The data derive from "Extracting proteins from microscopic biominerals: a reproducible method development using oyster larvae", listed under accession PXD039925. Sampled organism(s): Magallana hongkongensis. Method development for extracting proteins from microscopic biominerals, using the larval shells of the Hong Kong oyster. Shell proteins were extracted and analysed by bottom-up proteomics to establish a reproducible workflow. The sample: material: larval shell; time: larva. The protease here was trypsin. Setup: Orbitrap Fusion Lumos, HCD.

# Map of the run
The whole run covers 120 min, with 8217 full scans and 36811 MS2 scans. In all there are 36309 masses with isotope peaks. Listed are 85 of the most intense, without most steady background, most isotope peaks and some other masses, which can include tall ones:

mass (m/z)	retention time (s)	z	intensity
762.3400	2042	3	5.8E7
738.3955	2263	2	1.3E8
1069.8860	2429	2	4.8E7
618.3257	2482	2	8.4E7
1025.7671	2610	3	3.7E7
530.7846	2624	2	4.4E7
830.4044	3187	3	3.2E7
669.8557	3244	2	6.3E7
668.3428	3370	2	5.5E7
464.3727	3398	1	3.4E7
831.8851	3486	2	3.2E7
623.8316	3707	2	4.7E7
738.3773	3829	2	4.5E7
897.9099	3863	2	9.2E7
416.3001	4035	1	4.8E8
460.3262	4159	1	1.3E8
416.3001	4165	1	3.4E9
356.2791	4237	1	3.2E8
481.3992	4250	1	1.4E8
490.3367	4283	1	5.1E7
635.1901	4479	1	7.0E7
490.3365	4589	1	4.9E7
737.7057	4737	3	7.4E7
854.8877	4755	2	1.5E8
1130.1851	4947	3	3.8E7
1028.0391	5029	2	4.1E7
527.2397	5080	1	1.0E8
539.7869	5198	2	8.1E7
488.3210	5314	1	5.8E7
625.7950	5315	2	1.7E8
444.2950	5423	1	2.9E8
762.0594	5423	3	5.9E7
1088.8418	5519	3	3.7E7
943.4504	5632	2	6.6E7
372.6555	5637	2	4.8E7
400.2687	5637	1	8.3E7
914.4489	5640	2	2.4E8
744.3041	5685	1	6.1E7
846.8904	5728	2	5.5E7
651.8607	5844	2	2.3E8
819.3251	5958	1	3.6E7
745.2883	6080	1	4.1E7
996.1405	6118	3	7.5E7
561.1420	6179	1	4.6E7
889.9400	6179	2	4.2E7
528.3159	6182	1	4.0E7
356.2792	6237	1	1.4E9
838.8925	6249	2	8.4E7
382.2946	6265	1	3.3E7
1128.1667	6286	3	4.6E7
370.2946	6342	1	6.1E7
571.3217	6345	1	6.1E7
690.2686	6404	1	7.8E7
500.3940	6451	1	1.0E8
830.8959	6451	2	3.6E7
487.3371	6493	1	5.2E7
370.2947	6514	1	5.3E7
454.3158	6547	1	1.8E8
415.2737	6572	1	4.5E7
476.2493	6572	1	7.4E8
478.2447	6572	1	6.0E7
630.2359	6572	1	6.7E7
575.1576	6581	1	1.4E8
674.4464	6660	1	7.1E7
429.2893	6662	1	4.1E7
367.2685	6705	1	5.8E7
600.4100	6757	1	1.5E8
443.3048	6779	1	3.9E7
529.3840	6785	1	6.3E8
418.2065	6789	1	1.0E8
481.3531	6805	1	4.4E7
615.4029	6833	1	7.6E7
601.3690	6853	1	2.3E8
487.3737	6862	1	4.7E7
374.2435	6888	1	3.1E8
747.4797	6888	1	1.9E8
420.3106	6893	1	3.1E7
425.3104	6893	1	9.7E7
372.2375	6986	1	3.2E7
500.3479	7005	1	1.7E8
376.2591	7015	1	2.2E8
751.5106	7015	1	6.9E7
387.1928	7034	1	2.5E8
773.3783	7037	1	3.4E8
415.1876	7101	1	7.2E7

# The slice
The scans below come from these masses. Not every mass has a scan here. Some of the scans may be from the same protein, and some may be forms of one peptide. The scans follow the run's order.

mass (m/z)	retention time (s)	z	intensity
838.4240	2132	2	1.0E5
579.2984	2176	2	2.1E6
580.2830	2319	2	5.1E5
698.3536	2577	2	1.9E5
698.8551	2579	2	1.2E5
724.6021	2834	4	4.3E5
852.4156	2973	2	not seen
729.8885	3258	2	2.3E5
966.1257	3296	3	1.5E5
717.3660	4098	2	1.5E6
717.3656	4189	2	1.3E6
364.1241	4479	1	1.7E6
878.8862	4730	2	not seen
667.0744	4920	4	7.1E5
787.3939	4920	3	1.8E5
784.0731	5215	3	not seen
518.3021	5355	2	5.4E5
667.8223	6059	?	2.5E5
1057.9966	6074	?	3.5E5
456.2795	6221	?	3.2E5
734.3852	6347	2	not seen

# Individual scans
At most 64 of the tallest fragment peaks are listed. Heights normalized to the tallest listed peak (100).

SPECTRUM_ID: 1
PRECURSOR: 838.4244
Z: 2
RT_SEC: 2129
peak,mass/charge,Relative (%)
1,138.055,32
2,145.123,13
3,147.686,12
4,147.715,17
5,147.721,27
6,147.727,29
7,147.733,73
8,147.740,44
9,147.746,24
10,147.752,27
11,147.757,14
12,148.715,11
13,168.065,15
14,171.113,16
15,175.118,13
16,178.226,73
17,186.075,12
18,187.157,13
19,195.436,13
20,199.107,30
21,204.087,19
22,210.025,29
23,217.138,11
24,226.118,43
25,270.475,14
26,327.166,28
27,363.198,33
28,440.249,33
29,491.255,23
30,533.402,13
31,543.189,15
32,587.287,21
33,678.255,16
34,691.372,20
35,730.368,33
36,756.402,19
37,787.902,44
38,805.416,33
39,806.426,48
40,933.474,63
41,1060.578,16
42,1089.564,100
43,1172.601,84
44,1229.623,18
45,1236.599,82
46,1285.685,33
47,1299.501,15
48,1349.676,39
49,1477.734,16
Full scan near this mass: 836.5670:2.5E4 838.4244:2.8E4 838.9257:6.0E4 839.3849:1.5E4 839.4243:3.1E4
Top candidate: TPQIM(+15.99)GVQNSLQTSR, 99%
Source protein: Salivary glue protein Sgs-4 (CGI_10025919, K1QNY4, Magallana gigas)
Ions assigned: 1089.564 (y10) | 1172.601 (y11-CH4SO) | 1236.599 (y11) | 933.474 (y8) | 806.426 (p-CH4SO++) | 787.902 (y14++) | 226.118 (internal PQ) | 1349.676 (y12) | 440.249 (b4) | 805.416 (y7) | 1285.685 (y12-CH4SO) | 363.198 (y3) | 730.368 (y13-H2O++) | 199.107 (b2) | 327.166 (b3) | 491.255 (y4) | 587.287 (b5) | 691.372 (y6) | 171.113 (a2) | 1477.734 (y13) | 175.118 (y1)

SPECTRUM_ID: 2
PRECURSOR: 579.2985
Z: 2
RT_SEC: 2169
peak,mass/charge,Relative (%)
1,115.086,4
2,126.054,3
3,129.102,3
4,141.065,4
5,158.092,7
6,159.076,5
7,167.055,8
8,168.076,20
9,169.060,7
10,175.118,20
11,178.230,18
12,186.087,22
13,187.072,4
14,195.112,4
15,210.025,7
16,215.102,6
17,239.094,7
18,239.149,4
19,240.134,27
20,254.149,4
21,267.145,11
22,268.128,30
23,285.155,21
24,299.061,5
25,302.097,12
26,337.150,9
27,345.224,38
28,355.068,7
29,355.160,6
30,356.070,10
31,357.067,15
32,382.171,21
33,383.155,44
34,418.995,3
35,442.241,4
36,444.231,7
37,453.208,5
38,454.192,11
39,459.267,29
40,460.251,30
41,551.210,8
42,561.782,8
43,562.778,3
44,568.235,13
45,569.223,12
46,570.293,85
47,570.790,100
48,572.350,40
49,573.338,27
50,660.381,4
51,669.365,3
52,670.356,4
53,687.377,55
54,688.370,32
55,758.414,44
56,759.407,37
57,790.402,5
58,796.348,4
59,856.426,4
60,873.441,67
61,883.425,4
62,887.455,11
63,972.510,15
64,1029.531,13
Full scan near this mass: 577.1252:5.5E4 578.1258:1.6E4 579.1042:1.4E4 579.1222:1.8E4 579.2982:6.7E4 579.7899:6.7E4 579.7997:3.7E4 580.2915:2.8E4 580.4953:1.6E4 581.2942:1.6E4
Top candidate: QGVDADINGLR, 99%
Source protein: Keratin, type I cytoskeletal 9 (KRT9, P35527, Homo sapiens) (or a close relative), a common contaminant
Ions assigned: 570.790 (p-NH3++) | 570.293 (p-H2O++) | 873.441 (y8) | 687.377 (y6) | 758.414 (y7) | 383.155 (b4-NH3) | 572.350 (y5) | 345.224 (y3) | 268.128 (b3-NH3) | 459.267 (y4) | 186.087 (b2) | 382.171 (b4-H2O) | 285.155 (b3) | 168.076 (b2-H2O) | 175.118 (y1) | 972.510 (y9) | 568.235 (b6-H2O) | 1029.531 (y10) | 569.223 (b6-NH3) | 302.097 (internal DAD) | 267.145 (b3-H2O) | 454.192 (b5-NH3) | 158.092 (a2) | 169.060 (b2-NH3) | 215.102 (internal VD) | 159.076 (internal DA-CO) | 453.208 (b5-H2O) | 442.241 (y4-NH3) | 187.072 (internal DA) | 670.356 (y6-NH3) | 796.348 (b8-NH3) | 669.365 (y6-H2O)

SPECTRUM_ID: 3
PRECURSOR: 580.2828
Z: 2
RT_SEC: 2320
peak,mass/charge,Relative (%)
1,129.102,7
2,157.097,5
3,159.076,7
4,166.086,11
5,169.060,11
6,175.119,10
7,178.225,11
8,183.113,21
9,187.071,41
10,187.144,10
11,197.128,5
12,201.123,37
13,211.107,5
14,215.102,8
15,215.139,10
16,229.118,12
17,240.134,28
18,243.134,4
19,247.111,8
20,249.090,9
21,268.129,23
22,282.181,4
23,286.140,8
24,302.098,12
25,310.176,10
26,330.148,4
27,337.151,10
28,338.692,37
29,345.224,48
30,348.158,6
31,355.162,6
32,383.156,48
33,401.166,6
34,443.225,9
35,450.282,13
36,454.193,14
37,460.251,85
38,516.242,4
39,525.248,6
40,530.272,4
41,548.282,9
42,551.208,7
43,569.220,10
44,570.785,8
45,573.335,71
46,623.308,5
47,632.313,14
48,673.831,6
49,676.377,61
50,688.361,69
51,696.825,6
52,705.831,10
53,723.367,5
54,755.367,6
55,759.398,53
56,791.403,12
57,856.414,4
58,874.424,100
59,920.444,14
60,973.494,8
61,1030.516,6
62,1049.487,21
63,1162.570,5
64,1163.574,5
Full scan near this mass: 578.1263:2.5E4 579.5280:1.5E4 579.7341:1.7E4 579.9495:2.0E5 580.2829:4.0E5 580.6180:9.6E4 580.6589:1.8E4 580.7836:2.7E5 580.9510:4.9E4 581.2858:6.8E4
Top candidate: Q(+0.98)GVDADIN(+0.98)GLR, 99%
Source protein: Keratin, type I cytoskeletal 9 (KRT9, P35527, Homo sapiens) (or a close relative), a common contaminant
Ions assigned: 874.424 (y8) | 460.251 (y4) | 573.335 (y5) | 688.361 (y6) | 759.398 (y7) | 383.156 (b4-H2O) | 345.224 (y3) | 187.071 (b2) | 201.123 (internal DI-CO) | 268.129 (b3-H2O) | 454.193 (b5-H2O) | 229.118 (internal DI) | 302.098 (internal DAD) | 169.060 (b2-H2O) | 175.119 (y1) | 569.220 (b6-H2O) | 443.225 (y4-NH3) | 286.140 (b3) | 215.102 (internal VD) | 973.494 (y9) | 159.076 (a2) | 129.102 (internal GV-CO) | 1030.516 (y10) | 401.166 (b4) | 157.097 (internal GV) | 856.414 (y8-H2O)

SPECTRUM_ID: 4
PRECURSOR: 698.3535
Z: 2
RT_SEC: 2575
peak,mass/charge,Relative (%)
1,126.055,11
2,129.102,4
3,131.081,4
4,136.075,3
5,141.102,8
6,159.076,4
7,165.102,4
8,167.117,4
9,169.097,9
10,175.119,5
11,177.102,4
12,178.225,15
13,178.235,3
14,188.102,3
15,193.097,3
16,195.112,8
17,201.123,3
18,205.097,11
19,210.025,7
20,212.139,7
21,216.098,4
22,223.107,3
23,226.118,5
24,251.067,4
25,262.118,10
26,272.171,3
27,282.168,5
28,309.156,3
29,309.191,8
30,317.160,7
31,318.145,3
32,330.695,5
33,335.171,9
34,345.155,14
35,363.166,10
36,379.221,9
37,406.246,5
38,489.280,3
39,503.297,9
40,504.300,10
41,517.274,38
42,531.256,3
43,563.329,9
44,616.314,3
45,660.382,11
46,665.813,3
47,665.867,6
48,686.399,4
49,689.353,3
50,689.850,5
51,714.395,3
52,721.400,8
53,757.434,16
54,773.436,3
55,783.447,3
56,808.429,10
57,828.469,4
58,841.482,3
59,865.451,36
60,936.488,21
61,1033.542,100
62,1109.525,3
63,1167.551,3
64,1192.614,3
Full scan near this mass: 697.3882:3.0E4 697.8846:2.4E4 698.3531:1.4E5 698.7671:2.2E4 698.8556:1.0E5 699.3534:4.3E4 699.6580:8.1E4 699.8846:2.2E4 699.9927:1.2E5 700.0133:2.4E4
Top candidate: FGGTPAGSGFQTLR, 99%
Source protein: Salivary glue protein Sgs-4 (CGI_10025919, K1QNY4, Magallana gigas)
Ions assigned: 1033.542 (y10) | 517.274 (y10++) | 865.451 (y8) | 936.488 (y9) | 345.155 (b4-H2O) | 205.097 (b2) | 262.118 (b3) | 363.166 (b4) | 808.429 (y7) | 169.097 (internal PA) | 335.171 (a4) | 721.400 (y6) | 141.102 (internal PA-CO) | 175.119 (y1) | 226.118 (internal PAG) | 689.850 (p-H2O++ isotope) | 216.098 (internal GGT) | 159.076 (internal GT) | 131.081 (internal GT-CO) | 177.102 (a2) | 689.353 (p-H2O++) | 531.256 (b6)

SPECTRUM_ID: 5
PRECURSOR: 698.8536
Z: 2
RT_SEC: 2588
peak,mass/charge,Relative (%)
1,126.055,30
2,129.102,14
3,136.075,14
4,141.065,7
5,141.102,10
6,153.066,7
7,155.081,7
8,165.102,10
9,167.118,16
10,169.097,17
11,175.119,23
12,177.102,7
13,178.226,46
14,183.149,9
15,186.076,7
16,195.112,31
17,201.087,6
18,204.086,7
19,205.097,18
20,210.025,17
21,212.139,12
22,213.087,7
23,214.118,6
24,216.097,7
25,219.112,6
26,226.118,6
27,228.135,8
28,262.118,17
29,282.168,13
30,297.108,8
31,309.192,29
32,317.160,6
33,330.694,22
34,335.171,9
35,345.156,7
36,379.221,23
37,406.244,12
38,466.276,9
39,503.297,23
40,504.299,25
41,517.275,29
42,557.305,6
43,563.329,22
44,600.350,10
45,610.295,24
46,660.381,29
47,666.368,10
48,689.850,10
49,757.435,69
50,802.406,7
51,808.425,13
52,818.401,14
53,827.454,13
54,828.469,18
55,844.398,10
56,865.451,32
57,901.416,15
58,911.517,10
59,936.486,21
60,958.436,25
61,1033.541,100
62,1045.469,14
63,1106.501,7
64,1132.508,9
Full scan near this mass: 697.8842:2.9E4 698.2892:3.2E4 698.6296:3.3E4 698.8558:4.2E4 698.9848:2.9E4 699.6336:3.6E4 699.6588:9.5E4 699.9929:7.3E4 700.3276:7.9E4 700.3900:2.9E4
Top candidate: FGGTPAGSGFQTLR at M+1, 99%
Source protein: Salivary glue protein Sgs-4 (CGI_10025919, K1QNY4, Magallana gigas)
Ions assigned: 1033.541 (y10) | 865.451 (y8) | 517.275 (y10++) | 175.119 (y1) | 936.486 (y9) | 205.097 (b2) | 262.118 (b3) | 808.425 (y7) | 216.097 (internal GGT) | 345.156 (b4-H2O) | 177.102 (a2) | 226.118 (internal PAG)

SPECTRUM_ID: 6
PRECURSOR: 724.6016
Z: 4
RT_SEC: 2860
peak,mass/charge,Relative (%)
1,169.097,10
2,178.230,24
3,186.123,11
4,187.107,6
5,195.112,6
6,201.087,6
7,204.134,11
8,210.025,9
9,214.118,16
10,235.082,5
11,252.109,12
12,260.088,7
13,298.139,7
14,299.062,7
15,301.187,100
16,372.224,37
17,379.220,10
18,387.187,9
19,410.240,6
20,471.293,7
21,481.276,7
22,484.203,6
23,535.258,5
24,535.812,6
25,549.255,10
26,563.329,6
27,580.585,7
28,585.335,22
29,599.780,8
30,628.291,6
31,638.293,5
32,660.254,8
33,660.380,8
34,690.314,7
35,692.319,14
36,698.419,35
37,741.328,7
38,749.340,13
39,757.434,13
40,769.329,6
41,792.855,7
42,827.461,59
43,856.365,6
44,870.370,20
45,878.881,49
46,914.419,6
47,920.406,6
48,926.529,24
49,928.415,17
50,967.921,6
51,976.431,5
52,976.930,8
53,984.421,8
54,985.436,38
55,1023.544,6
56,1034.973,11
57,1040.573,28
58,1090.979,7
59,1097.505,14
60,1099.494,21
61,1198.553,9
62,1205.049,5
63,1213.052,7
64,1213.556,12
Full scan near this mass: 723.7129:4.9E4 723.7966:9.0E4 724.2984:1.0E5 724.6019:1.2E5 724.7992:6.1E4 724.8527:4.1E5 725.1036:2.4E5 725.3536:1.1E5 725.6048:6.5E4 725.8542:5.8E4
Top candidate: NHKEEMSQLTGQNSGDVNVEINVAPGK, 99%
Source protein: Keratin, type I cytoskeletal 9 (KRT9, P35527, Homo sapiens) (or a close relative), a common contaminant
Ions assigned: 301.187 (y3) | 827.461 (y8) | 878.881 (b16++) | 985.436 (b18++) | 372.224 (y4) | 698.419 (y7) | 1040.573 (y10) | 926.529 (y9) | 585.335 (y6) | 1099.494 (b20++) | 870.370 (b16-NH3++) | 928.415 (b17++) | 214.118 (internal VN) | 692.319 (b12++) | 1097.505 (b9) | 749.340 (b13++) | 1213.556 (b22++ isotope) | 252.109 (b2) | 1034.973 (b19++) | 186.123 (y2-H2O) | 204.134 (y2) | 169.097 (internal AP) | 549.255 (b9++) | 387.187 (internal KEE) | 1198.553 (b10) | 976.930 (b18-NH3++) | 599.780 (b10++) | 984.421 (b8) | 1213.052 (b22++) | 690.314 (b19+++) | 260.088 (internal SGD) | 1090.979 (b20-NH3++) | 471.293 (y5) | 792.855 (b14++) | 856.365 (b7) | 1023.544 (y10-NH3) | 628.291 (b11++) | 769.329 (b6) | 484.203 (b8-NH3++) | 187.107 (y2-NH3) | 235.082 (b2-NH3) | 976.431 (b18-H2O++) | 638.293 (b5)

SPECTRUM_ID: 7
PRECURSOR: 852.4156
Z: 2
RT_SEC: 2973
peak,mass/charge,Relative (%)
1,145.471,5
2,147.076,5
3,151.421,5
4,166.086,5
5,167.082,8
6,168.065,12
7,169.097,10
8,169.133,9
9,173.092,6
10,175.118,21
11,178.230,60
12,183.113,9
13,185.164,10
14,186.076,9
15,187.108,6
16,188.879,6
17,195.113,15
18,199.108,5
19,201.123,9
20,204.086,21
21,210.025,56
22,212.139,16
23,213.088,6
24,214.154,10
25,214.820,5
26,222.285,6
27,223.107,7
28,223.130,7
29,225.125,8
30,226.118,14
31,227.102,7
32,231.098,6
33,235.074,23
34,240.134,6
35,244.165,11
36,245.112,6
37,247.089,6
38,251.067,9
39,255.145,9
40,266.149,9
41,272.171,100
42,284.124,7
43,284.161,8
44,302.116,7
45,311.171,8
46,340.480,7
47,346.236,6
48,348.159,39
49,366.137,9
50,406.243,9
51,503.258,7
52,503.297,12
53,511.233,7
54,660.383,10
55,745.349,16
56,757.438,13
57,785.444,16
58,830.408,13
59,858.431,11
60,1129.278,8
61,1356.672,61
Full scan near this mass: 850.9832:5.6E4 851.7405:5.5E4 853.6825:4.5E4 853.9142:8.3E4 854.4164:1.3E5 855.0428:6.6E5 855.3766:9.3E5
Top candidate: M(+15.99)SLPSNSILGETADPR, 85%
Source protein: Salivary glue protein Sgs-4 (CGI_10025919, K1QNY4, Magallana gigas)
Ions assigned: 272.171 (y2) | 1356.672 (y13) | 348.159 (b3) | 235.074 (b2) | 175.118 (y1) | 745.349 (y7) | 858.431 (y8) | 255.145 (y2-NH3) | 284.161 (b3-CH4SO) | 284.124 (internal ADP)

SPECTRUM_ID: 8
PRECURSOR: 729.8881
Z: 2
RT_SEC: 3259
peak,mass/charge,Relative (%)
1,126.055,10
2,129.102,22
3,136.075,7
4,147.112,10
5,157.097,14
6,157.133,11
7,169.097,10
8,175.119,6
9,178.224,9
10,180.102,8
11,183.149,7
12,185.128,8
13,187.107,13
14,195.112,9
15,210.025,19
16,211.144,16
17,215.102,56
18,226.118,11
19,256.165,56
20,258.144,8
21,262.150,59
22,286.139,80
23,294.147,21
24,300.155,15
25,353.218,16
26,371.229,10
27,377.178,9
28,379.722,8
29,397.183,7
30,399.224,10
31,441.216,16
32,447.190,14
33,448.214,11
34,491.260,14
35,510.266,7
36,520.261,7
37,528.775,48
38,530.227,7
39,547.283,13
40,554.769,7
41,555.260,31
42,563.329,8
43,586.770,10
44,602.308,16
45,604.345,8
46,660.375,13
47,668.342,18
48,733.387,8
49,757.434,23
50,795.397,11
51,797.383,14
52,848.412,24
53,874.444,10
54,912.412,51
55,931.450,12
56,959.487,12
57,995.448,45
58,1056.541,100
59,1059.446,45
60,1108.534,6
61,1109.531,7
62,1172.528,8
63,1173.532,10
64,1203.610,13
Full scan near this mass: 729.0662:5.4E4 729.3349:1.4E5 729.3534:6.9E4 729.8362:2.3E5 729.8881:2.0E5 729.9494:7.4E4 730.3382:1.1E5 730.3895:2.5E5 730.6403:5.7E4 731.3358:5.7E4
Top candidate: GVVFPANQ(+0.98)IAANTR, 40%; or GVVFPAN(+0.98)QIAANTR, 25%
The site of the modification is ambiguous.
Source protein: Salivary glue protein Sgs-4 (CGI_10025919, K1QNY4, Magallana gigas), if the peptide is right
Ions assigned under the best match: 1056.541 (y10) | 256.165 (b3) | 528.775 (y10++) | 129.102 (a2) | 668.342 (b7-NH3) | 602.308 (y11++) | 797.383 (b8-NH3) | 157.097 (b2) | 1203.610 (y11) | 959.487 (y9) | 520.261 (y10-NH3++) | 175.119 (y1)

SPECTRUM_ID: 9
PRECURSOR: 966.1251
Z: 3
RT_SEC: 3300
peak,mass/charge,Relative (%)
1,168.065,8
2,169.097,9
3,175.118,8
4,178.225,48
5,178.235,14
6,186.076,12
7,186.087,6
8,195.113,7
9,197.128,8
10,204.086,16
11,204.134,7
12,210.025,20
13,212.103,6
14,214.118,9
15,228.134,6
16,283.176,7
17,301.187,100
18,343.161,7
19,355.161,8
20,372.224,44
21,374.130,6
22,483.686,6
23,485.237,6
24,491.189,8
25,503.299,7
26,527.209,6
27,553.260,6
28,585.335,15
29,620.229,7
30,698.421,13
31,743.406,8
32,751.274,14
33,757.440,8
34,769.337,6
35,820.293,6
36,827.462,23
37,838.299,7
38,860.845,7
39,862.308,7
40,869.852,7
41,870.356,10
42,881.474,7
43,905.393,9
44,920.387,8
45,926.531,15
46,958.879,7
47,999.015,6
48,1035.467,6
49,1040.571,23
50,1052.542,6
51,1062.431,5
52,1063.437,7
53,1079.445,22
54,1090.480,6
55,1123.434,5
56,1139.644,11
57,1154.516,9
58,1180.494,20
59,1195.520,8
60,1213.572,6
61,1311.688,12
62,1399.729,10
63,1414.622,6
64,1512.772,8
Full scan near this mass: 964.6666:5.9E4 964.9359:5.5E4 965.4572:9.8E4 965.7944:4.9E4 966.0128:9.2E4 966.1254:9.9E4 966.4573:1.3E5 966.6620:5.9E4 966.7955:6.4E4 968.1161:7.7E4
Top candidate: NHKEEMSQ(+0.98)LTGQNSGDVNVEINVAPGK, 30%; or NHKEEMSQLTGQ(+0.98)NSGDVNVEINVAPGK, 25%; or N(+0.98)HKEEMSQLTGQNSGDVNVEINVAPGK, 25%; or NHKEEMSQLTGQN(+0.98)SGDVNVEINVAPGK, 15%
The site of the modification is ambiguous.
Source protein: Keratin, type I cytoskeletal 9 (KRT9, P35527, Homo sapiens) (or a close relative), a common contaminant
Ions assigned under the best match: 301.187 (y3) | 372.224 (y4) | 1040.571 (y10) | 827.462 (y8) | 926.531 (y9) | 585.335 (y6) | 698.421 (y7) | 1311.688 (y13) | 1139.644 (y11) | 169.097 (internal AP) | 214.118 (internal VN) | 1512.772 (y15) | 920.387 (b17-NH3++) | 343.161 (internal NVE) | 204.134 (y2) | 283.176 (y3-H2O) | 186.087 (internal GQ) | 228.134 (internal IN) | 769.337 (b6) | 374.130 (internal NSGD) | 1035.467 (b19++)

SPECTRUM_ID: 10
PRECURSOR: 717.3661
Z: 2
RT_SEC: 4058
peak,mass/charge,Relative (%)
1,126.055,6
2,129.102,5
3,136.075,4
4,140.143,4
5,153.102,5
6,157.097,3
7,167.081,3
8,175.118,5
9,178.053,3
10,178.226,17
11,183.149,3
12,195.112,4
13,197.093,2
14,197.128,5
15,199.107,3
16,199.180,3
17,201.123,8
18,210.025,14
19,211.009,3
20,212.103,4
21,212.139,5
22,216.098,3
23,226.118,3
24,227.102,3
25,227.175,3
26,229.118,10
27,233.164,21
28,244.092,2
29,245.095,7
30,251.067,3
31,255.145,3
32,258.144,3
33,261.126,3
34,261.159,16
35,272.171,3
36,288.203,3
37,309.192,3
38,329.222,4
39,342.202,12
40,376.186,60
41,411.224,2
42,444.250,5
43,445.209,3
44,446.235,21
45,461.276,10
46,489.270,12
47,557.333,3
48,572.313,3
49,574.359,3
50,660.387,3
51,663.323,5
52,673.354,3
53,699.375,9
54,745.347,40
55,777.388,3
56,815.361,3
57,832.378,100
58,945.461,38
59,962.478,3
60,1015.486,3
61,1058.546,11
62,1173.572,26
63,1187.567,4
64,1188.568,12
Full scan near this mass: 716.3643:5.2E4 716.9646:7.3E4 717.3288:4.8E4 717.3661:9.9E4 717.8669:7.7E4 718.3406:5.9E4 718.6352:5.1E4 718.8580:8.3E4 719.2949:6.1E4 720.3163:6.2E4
Top candidate: FLDLISPSDSSPR, 99%
Source protein: GPR158/179 extracellular domain-containing protein (CGI_10027607, K1QLY8, Magallana gigas)
Ions assigned: 832.378 (y8) | 376.186 (b3) | 745.347 (y7) | 945.461 (y9) | 1173.572 (y11) | 446.235 (y4) | 233.164 (a2) | 261.159 (b2) | 489.270 (b4) | 342.202 (internal LDL) | 1058.546 (y10) | 229.118 (internal LD) | 461.276 (a4) | 201.123 (internal IS) | 175.118 (y1) | 227.175 (internal LI) | 255.145 (y2-NH3) | 272.171 (y2) | 199.180 (internal LI-CO)

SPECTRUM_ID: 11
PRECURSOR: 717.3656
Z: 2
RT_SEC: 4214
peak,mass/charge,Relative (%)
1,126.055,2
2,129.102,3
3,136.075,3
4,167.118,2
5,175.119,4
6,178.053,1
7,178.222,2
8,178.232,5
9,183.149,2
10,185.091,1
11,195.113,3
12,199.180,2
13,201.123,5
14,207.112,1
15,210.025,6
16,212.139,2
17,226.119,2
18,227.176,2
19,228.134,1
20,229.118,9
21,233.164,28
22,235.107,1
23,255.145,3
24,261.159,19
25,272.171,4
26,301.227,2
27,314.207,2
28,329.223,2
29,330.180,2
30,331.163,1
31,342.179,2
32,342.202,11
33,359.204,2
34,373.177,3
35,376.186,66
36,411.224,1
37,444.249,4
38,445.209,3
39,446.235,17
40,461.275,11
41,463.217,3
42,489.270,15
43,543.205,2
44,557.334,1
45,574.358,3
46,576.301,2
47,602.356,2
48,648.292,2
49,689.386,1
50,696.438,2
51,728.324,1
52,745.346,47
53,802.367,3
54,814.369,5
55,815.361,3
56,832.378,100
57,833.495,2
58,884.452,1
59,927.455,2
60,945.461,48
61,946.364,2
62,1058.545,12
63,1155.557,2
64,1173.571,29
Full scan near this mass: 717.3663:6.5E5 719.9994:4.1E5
The same precursor as scan 10, but 3 min later. Shared peaks include scan 10's y1, y2, y4, y7, y8, y9, y10 and y11.
Top candidate: FLDLISPSDSSPR, 99%
Source protein: GPR158/179 extracellular domain-containing protein (CGI_10027607, K1QLY8, Magallana gigas)
Ions assigned: 832.378 (y8) | 376.186 (b3) | 945.461 (y9) | 745.346 (y7) | 1173.571 (y11) | 233.164 (a2) | 261.159 (b2) | 446.235 (y4) | 489.270 (b4) | 1058.545 (y10) | 461.275 (a4) | 342.202 (internal LDL) | 229.118 (internal LD) | 201.123 (internal IS) | 814.369 (y8-H2O) | 272.171 (y2) | 175.119 (y1) | 255.145 (y2-NH3) | 574.358 (a5) | 373.177 (y7++) | 927.455 (y9-H2O) | 648.292 (y6) | 199.180 (internal LI-CO) | 314.207 (internal LIS) | 1155.557 (y11-H2O) | 342.179 (y3-NH3) | 227.176 (internal LI) | 602.356 (b5) | 359.204 (y3) | 185.091 (internal SP) | 728.324 (y7-NH3) | 689.386 (b6)

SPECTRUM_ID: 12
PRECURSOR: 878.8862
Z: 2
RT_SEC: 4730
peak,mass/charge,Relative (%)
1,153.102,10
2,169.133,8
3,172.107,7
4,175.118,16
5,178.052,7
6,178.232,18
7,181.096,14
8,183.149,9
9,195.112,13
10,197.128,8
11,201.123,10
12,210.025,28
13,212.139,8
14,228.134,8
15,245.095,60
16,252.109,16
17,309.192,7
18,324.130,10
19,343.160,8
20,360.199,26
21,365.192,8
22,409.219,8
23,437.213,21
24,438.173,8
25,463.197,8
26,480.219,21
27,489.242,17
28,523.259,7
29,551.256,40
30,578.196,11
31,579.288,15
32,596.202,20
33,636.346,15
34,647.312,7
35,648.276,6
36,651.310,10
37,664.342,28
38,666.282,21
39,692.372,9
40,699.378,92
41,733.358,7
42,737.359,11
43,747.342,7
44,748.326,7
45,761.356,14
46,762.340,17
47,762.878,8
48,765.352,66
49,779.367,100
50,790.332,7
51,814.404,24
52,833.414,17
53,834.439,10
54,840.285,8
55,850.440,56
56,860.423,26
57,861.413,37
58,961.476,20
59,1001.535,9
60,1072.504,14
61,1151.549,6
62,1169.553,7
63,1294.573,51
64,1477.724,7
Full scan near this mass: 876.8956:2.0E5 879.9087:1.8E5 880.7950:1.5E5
Top candidate: not identified

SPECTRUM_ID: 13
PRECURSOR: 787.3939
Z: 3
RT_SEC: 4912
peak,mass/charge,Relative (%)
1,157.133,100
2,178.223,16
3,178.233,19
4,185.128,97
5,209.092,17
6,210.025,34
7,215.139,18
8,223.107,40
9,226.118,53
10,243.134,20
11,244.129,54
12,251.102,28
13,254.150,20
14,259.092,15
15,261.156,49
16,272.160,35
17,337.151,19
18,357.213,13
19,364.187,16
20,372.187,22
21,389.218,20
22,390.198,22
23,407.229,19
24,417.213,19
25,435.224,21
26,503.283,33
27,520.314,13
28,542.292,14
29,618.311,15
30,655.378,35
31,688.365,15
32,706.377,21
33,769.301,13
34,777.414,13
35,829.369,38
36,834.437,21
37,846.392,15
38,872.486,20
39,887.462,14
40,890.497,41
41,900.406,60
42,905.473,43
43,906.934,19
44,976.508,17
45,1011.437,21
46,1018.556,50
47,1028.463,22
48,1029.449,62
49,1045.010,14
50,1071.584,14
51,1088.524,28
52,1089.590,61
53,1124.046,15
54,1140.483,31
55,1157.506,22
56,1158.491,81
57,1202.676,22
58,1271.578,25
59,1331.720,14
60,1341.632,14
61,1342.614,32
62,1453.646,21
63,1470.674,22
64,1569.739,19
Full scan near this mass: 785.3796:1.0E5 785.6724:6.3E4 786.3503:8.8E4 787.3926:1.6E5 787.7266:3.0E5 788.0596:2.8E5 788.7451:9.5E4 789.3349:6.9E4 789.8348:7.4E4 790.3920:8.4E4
Top candidate: LASYLDKVQALEEANN(-17.03)DLENK, 35%; or LASYLDKVQALEEAN(-17.03)NDLENK, 35%
The site of the modification is ambiguous.
Source protein: Keratin, type I cytoskeletal 9 (KRT9, P35527, Homo sapiens) (or a close relative), a common contaminant, if the peptide is right
Ions assigned under the best match: 157.133 (a2) | 185.128 (b2) | 1158.491 (y10) | 1029.449 (y9) | 1089.590 (b10) | 900.406 (y8) | 244.129 (y2-NH3) | 1018.556 (b9) | 261.156 (y2) | 890.497 (b8) | 223.107 (internal SY-CO) | 829.369 (y7) | 272.160 (b3) | 503.283 (y4) | 1342.614 (y12) | 1140.483 (y10-H2O) | 251.102 (internal SY) | 1088.524 (y19++) | 1271.578 (y11) | 1470.674 (y13) | 1202.676 (b11) | 390.198 (y3) | 372.187 (y3-H2O) | 1011.437 (y9-H2O) | 1453.646 (y13-NH3) | 435.224 (b4) | 243.134 (internal LE) | 254.150 (b3-H2O) | 872.486 (b8-H2O) | 407.229 (a4) | 417.213 (b4-H2O) | 1569.739 (y14) | 906.934 (y16++) | 215.139 (internal LE-CO) | 364.187 (internal SYL) | 259.092 (internal EE) | 1124.046 (y20++) | 618.311 (y5) | 1071.584 (b10-H2O) | 1331.720 (b12) | 1045.010 (y18++) | 357.213 (internal LDK)

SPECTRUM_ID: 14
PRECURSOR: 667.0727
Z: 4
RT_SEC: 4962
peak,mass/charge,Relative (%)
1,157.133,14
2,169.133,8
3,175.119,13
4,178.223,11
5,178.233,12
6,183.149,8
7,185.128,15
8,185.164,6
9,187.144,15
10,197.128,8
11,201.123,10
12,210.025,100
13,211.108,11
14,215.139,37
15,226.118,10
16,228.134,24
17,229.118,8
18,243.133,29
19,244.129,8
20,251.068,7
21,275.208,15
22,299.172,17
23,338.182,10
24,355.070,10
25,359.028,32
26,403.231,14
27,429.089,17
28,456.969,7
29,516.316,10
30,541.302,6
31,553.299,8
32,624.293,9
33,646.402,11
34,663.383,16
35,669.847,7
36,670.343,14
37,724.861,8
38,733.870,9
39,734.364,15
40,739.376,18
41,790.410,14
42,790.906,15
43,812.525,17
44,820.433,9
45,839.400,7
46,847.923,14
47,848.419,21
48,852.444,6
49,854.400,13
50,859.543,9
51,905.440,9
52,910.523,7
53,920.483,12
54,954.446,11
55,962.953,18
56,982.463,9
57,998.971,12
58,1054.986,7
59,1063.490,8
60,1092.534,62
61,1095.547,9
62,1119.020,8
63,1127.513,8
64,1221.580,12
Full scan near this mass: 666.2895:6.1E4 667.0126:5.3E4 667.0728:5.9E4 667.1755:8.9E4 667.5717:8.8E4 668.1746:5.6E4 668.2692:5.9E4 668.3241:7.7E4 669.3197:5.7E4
Top candidate: VQALEEAN(+0.98)NDLEN(+0.98)KIQDWYDKK, 45%; or VQALEEAN(+0.98)N(+0.98)DLENKIQDWYDKK, 40%; or VQALEEANN(+0.98)DLEN(+0.98)KIQDWYDKK, 5%; or VQALEEANNDLEN(+0.98)KIQDWYDKK at M+1, 5%
Source protein: Keratin, type I cytoskeletal 9 (KRT9, P35527, Homo sapiens) (or a close relative), a common contaminant
Ions assigned under the best match: 228.134 (b2) | 848.419 (y13++) | 962.953 (y15++) | 739.376 (y5) | 299.172 (b3) | 275.208 (y2) | 734.364 (y11++) | 790.906 (y12++) | 670.343 (b6) | 854.400 (y6) | 954.446 (y15-NH3++) | 211.108 (b2-NH3) | 905.440 (y14++) | 1095.547 (y8) | 982.463 (y7) | 1127.513 (y18++) | 553.299 (y4) | 669.847 (y10++) | 839.400 (y13-H2O++) | 541.302 (b5)

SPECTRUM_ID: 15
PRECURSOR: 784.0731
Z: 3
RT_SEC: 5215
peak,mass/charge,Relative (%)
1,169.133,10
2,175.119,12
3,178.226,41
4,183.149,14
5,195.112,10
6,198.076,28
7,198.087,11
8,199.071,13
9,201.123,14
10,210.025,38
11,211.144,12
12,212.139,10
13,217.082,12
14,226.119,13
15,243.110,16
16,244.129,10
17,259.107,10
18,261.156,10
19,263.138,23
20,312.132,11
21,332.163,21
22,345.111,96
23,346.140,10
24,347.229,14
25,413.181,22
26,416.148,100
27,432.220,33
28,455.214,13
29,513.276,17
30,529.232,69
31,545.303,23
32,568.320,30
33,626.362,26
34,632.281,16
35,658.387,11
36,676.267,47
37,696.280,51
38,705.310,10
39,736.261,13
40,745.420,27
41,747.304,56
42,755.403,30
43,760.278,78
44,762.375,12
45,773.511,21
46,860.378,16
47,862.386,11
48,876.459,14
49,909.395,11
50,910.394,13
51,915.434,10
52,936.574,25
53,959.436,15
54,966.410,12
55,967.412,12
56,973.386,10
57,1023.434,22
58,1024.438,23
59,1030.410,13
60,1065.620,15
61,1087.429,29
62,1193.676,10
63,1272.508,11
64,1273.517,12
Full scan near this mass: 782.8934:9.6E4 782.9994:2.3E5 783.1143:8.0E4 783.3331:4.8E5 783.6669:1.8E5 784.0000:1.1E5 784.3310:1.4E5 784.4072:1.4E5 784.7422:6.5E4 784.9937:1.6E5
Top candidate: VRQEIEC(+57.02)QNQEYSLLLSIK, 90%
Source protein: Keratin, type I cytoskeletal 9 (KRT9, P35527, Homo sapiens) (or a close relative), a common contaminant
Ions assigned: 755.403 (b6) | 626.362 (b5) | 936.574 (y8) | 773.511 (y7) | 513.276 (b4) | 1065.620 (y9) | 347.229 (y3) | 1193.676 (y10) | 915.434 (b7)

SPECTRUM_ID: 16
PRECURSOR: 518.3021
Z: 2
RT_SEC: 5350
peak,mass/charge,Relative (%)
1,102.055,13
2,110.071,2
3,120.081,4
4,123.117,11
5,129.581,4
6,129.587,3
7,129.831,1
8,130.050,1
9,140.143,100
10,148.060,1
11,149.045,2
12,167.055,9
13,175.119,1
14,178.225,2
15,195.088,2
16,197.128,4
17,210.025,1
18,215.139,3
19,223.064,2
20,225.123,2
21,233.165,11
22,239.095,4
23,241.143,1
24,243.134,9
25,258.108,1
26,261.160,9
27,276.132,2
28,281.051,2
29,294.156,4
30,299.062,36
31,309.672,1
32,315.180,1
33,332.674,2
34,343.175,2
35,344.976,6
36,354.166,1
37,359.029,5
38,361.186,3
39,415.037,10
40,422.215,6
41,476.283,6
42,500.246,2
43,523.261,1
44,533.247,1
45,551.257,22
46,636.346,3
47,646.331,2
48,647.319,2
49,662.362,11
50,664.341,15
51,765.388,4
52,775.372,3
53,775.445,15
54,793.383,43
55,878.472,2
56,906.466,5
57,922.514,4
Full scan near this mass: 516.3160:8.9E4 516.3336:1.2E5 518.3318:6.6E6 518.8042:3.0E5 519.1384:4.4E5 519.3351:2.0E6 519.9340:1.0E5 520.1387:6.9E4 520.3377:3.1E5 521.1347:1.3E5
Top candidate: IFLWTSLR, 90%
Source protein: Neural/ectodermal development factor IMP-L2 (CGI_10012826, K1PWM6, Magallana gigas)
Ions assigned: 775.445 (y6) | 233.165 (a2) | 662.362 (y5) | 261.160 (b2) | 476.283 (y4) | 922.514 (y7) | 120.081 (Imm-F) | 175.119 (y1)

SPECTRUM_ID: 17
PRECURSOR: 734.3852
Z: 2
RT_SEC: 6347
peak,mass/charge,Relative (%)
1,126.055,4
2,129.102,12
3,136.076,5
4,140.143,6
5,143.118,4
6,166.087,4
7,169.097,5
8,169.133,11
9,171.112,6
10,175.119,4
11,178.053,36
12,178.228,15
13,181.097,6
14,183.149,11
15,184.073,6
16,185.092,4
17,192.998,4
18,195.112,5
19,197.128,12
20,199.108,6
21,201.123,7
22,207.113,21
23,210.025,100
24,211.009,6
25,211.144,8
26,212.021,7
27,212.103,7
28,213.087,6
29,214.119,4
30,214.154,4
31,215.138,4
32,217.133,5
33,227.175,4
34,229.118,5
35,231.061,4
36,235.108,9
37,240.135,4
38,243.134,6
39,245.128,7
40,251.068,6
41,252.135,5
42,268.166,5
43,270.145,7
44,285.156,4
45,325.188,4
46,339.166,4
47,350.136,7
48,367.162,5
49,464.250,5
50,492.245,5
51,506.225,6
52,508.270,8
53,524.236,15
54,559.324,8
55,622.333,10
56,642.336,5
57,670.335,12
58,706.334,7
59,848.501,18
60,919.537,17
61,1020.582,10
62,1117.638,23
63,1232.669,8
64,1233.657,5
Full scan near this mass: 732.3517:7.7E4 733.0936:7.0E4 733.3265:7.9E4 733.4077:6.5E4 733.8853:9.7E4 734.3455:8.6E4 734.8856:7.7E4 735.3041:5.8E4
Top candidate: SFDPTAILNSVFR at M+1, 99%
Source protein: Salivary glue protein Sgs-4 (CGI_10025919, K1QNY4, Magallana gigas)
Ions assigned: 1117.638 (y10) | 207.113 (a2) | 848.501 (y7) | 919.537 (y8) | 622.333 (y5) | 1020.582 (y9) | 235.108 (b2) | 1232.669 (y11) | 559.324 (y10++) | 270.145 (internal PTA) | 350.136 (b3) | 252.135 (internal PTA-H2O) | 175.119 (y1)

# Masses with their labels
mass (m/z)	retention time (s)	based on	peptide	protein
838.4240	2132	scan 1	TPQIM(+15.99)GVQNSLQTSR	Salivary glue protein Sgs-4 (K1QNY4)
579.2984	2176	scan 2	QGVDADINGLR	KRT9 of Homo sapiens (or a close relative), a contaminant
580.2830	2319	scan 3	Q(+0.98)GVDADIN(+0.98)GLR	KRT9 of Homo sapiens (or a close relative), a contaminant
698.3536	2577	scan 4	FGGTPAGSGFQTLR	Salivary glue protein Sgs-4 (K1QNY4)
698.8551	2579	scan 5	FGGTPAGSGFQTLR at M+1	Salivary glue protein Sgs-4 (K1QNY4)
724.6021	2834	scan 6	NHKEEMSQLTGQNSGDVNVEINVAPGK	KRT9 of Homo sapiens (or a close relative), a contaminant
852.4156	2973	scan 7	M(+15.99)SLPSNSILGETADPR	Salivary glue protein Sgs-4 (K1QNY4)
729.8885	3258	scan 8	GVVFPANQ(+0.98)IAANTR (only a guess)	Salivary glue protein Sgs-4 (K1QNY4), if the peptide is right
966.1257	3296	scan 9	NHKEEMSQ(+0.98)LTGQNSGDVNVEINVAPGK (site uncertain)	KRT9 of Homo sapiens (or a close relative), a contaminant
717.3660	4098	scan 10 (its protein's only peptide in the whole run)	FLDLISPSDSSPR	GPR158/179 extracellular domain-containing protein (K1QLY8) (rests on one peptide)
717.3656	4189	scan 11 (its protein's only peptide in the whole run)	FLDLISPSDSSPR	GPR158/179 extracellular domain-containing protein (K1QLY8) (rests on one peptide)
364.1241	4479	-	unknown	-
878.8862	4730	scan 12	unknown	-
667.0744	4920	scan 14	VQALEEAN(+0.98)NDLEN(+0.98)KIQDWYDKK (modification uncertain)	KRT9 of Homo sapiens (or a close relative), a contaminant
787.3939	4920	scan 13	LASYLDKVQALEEANN(-17.03)DLENK (only a guess)	KRT9 of Homo sapiens (or a close relative), a contaminant, if the peptide is right
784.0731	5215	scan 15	VRQEIEC(+57.02)QNQEYSLLLSIK	KRT9 of Homo sapiens (or a close relative), a contaminant
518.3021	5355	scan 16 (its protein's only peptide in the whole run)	IFLWTSLR	Neural/ectodermal development factor IMP-L2 (K1PWM6) (rests on one peptide)
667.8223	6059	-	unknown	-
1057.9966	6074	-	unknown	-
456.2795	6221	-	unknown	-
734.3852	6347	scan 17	SFDPTAILNSVFR at M+1	Salivary glue protein Sgs-4 (K1QNY4)

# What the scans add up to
- Scans 1, 4, 5, 7 and 17: 4 peptides of Salivary glue protein Sgs-4 (CGI_10025919, K1QNY4, Magallana gigas). These scans cover residues 229-241, 404-419, 1215-1229 and 1362-1375 of its 2059 residues. Scan 8 may belong here too.
- Scans 2, 3, 6, 9, 14 and 15: 4 peptides of Keratin, type I cytoskeletal 9 (KRT9, P35527, Homo sapiens), a common contaminant. These scans cover residues 171-192, 251-261, 291-317 and 426-444 of its 623 residues. Scan 13 may belong here too.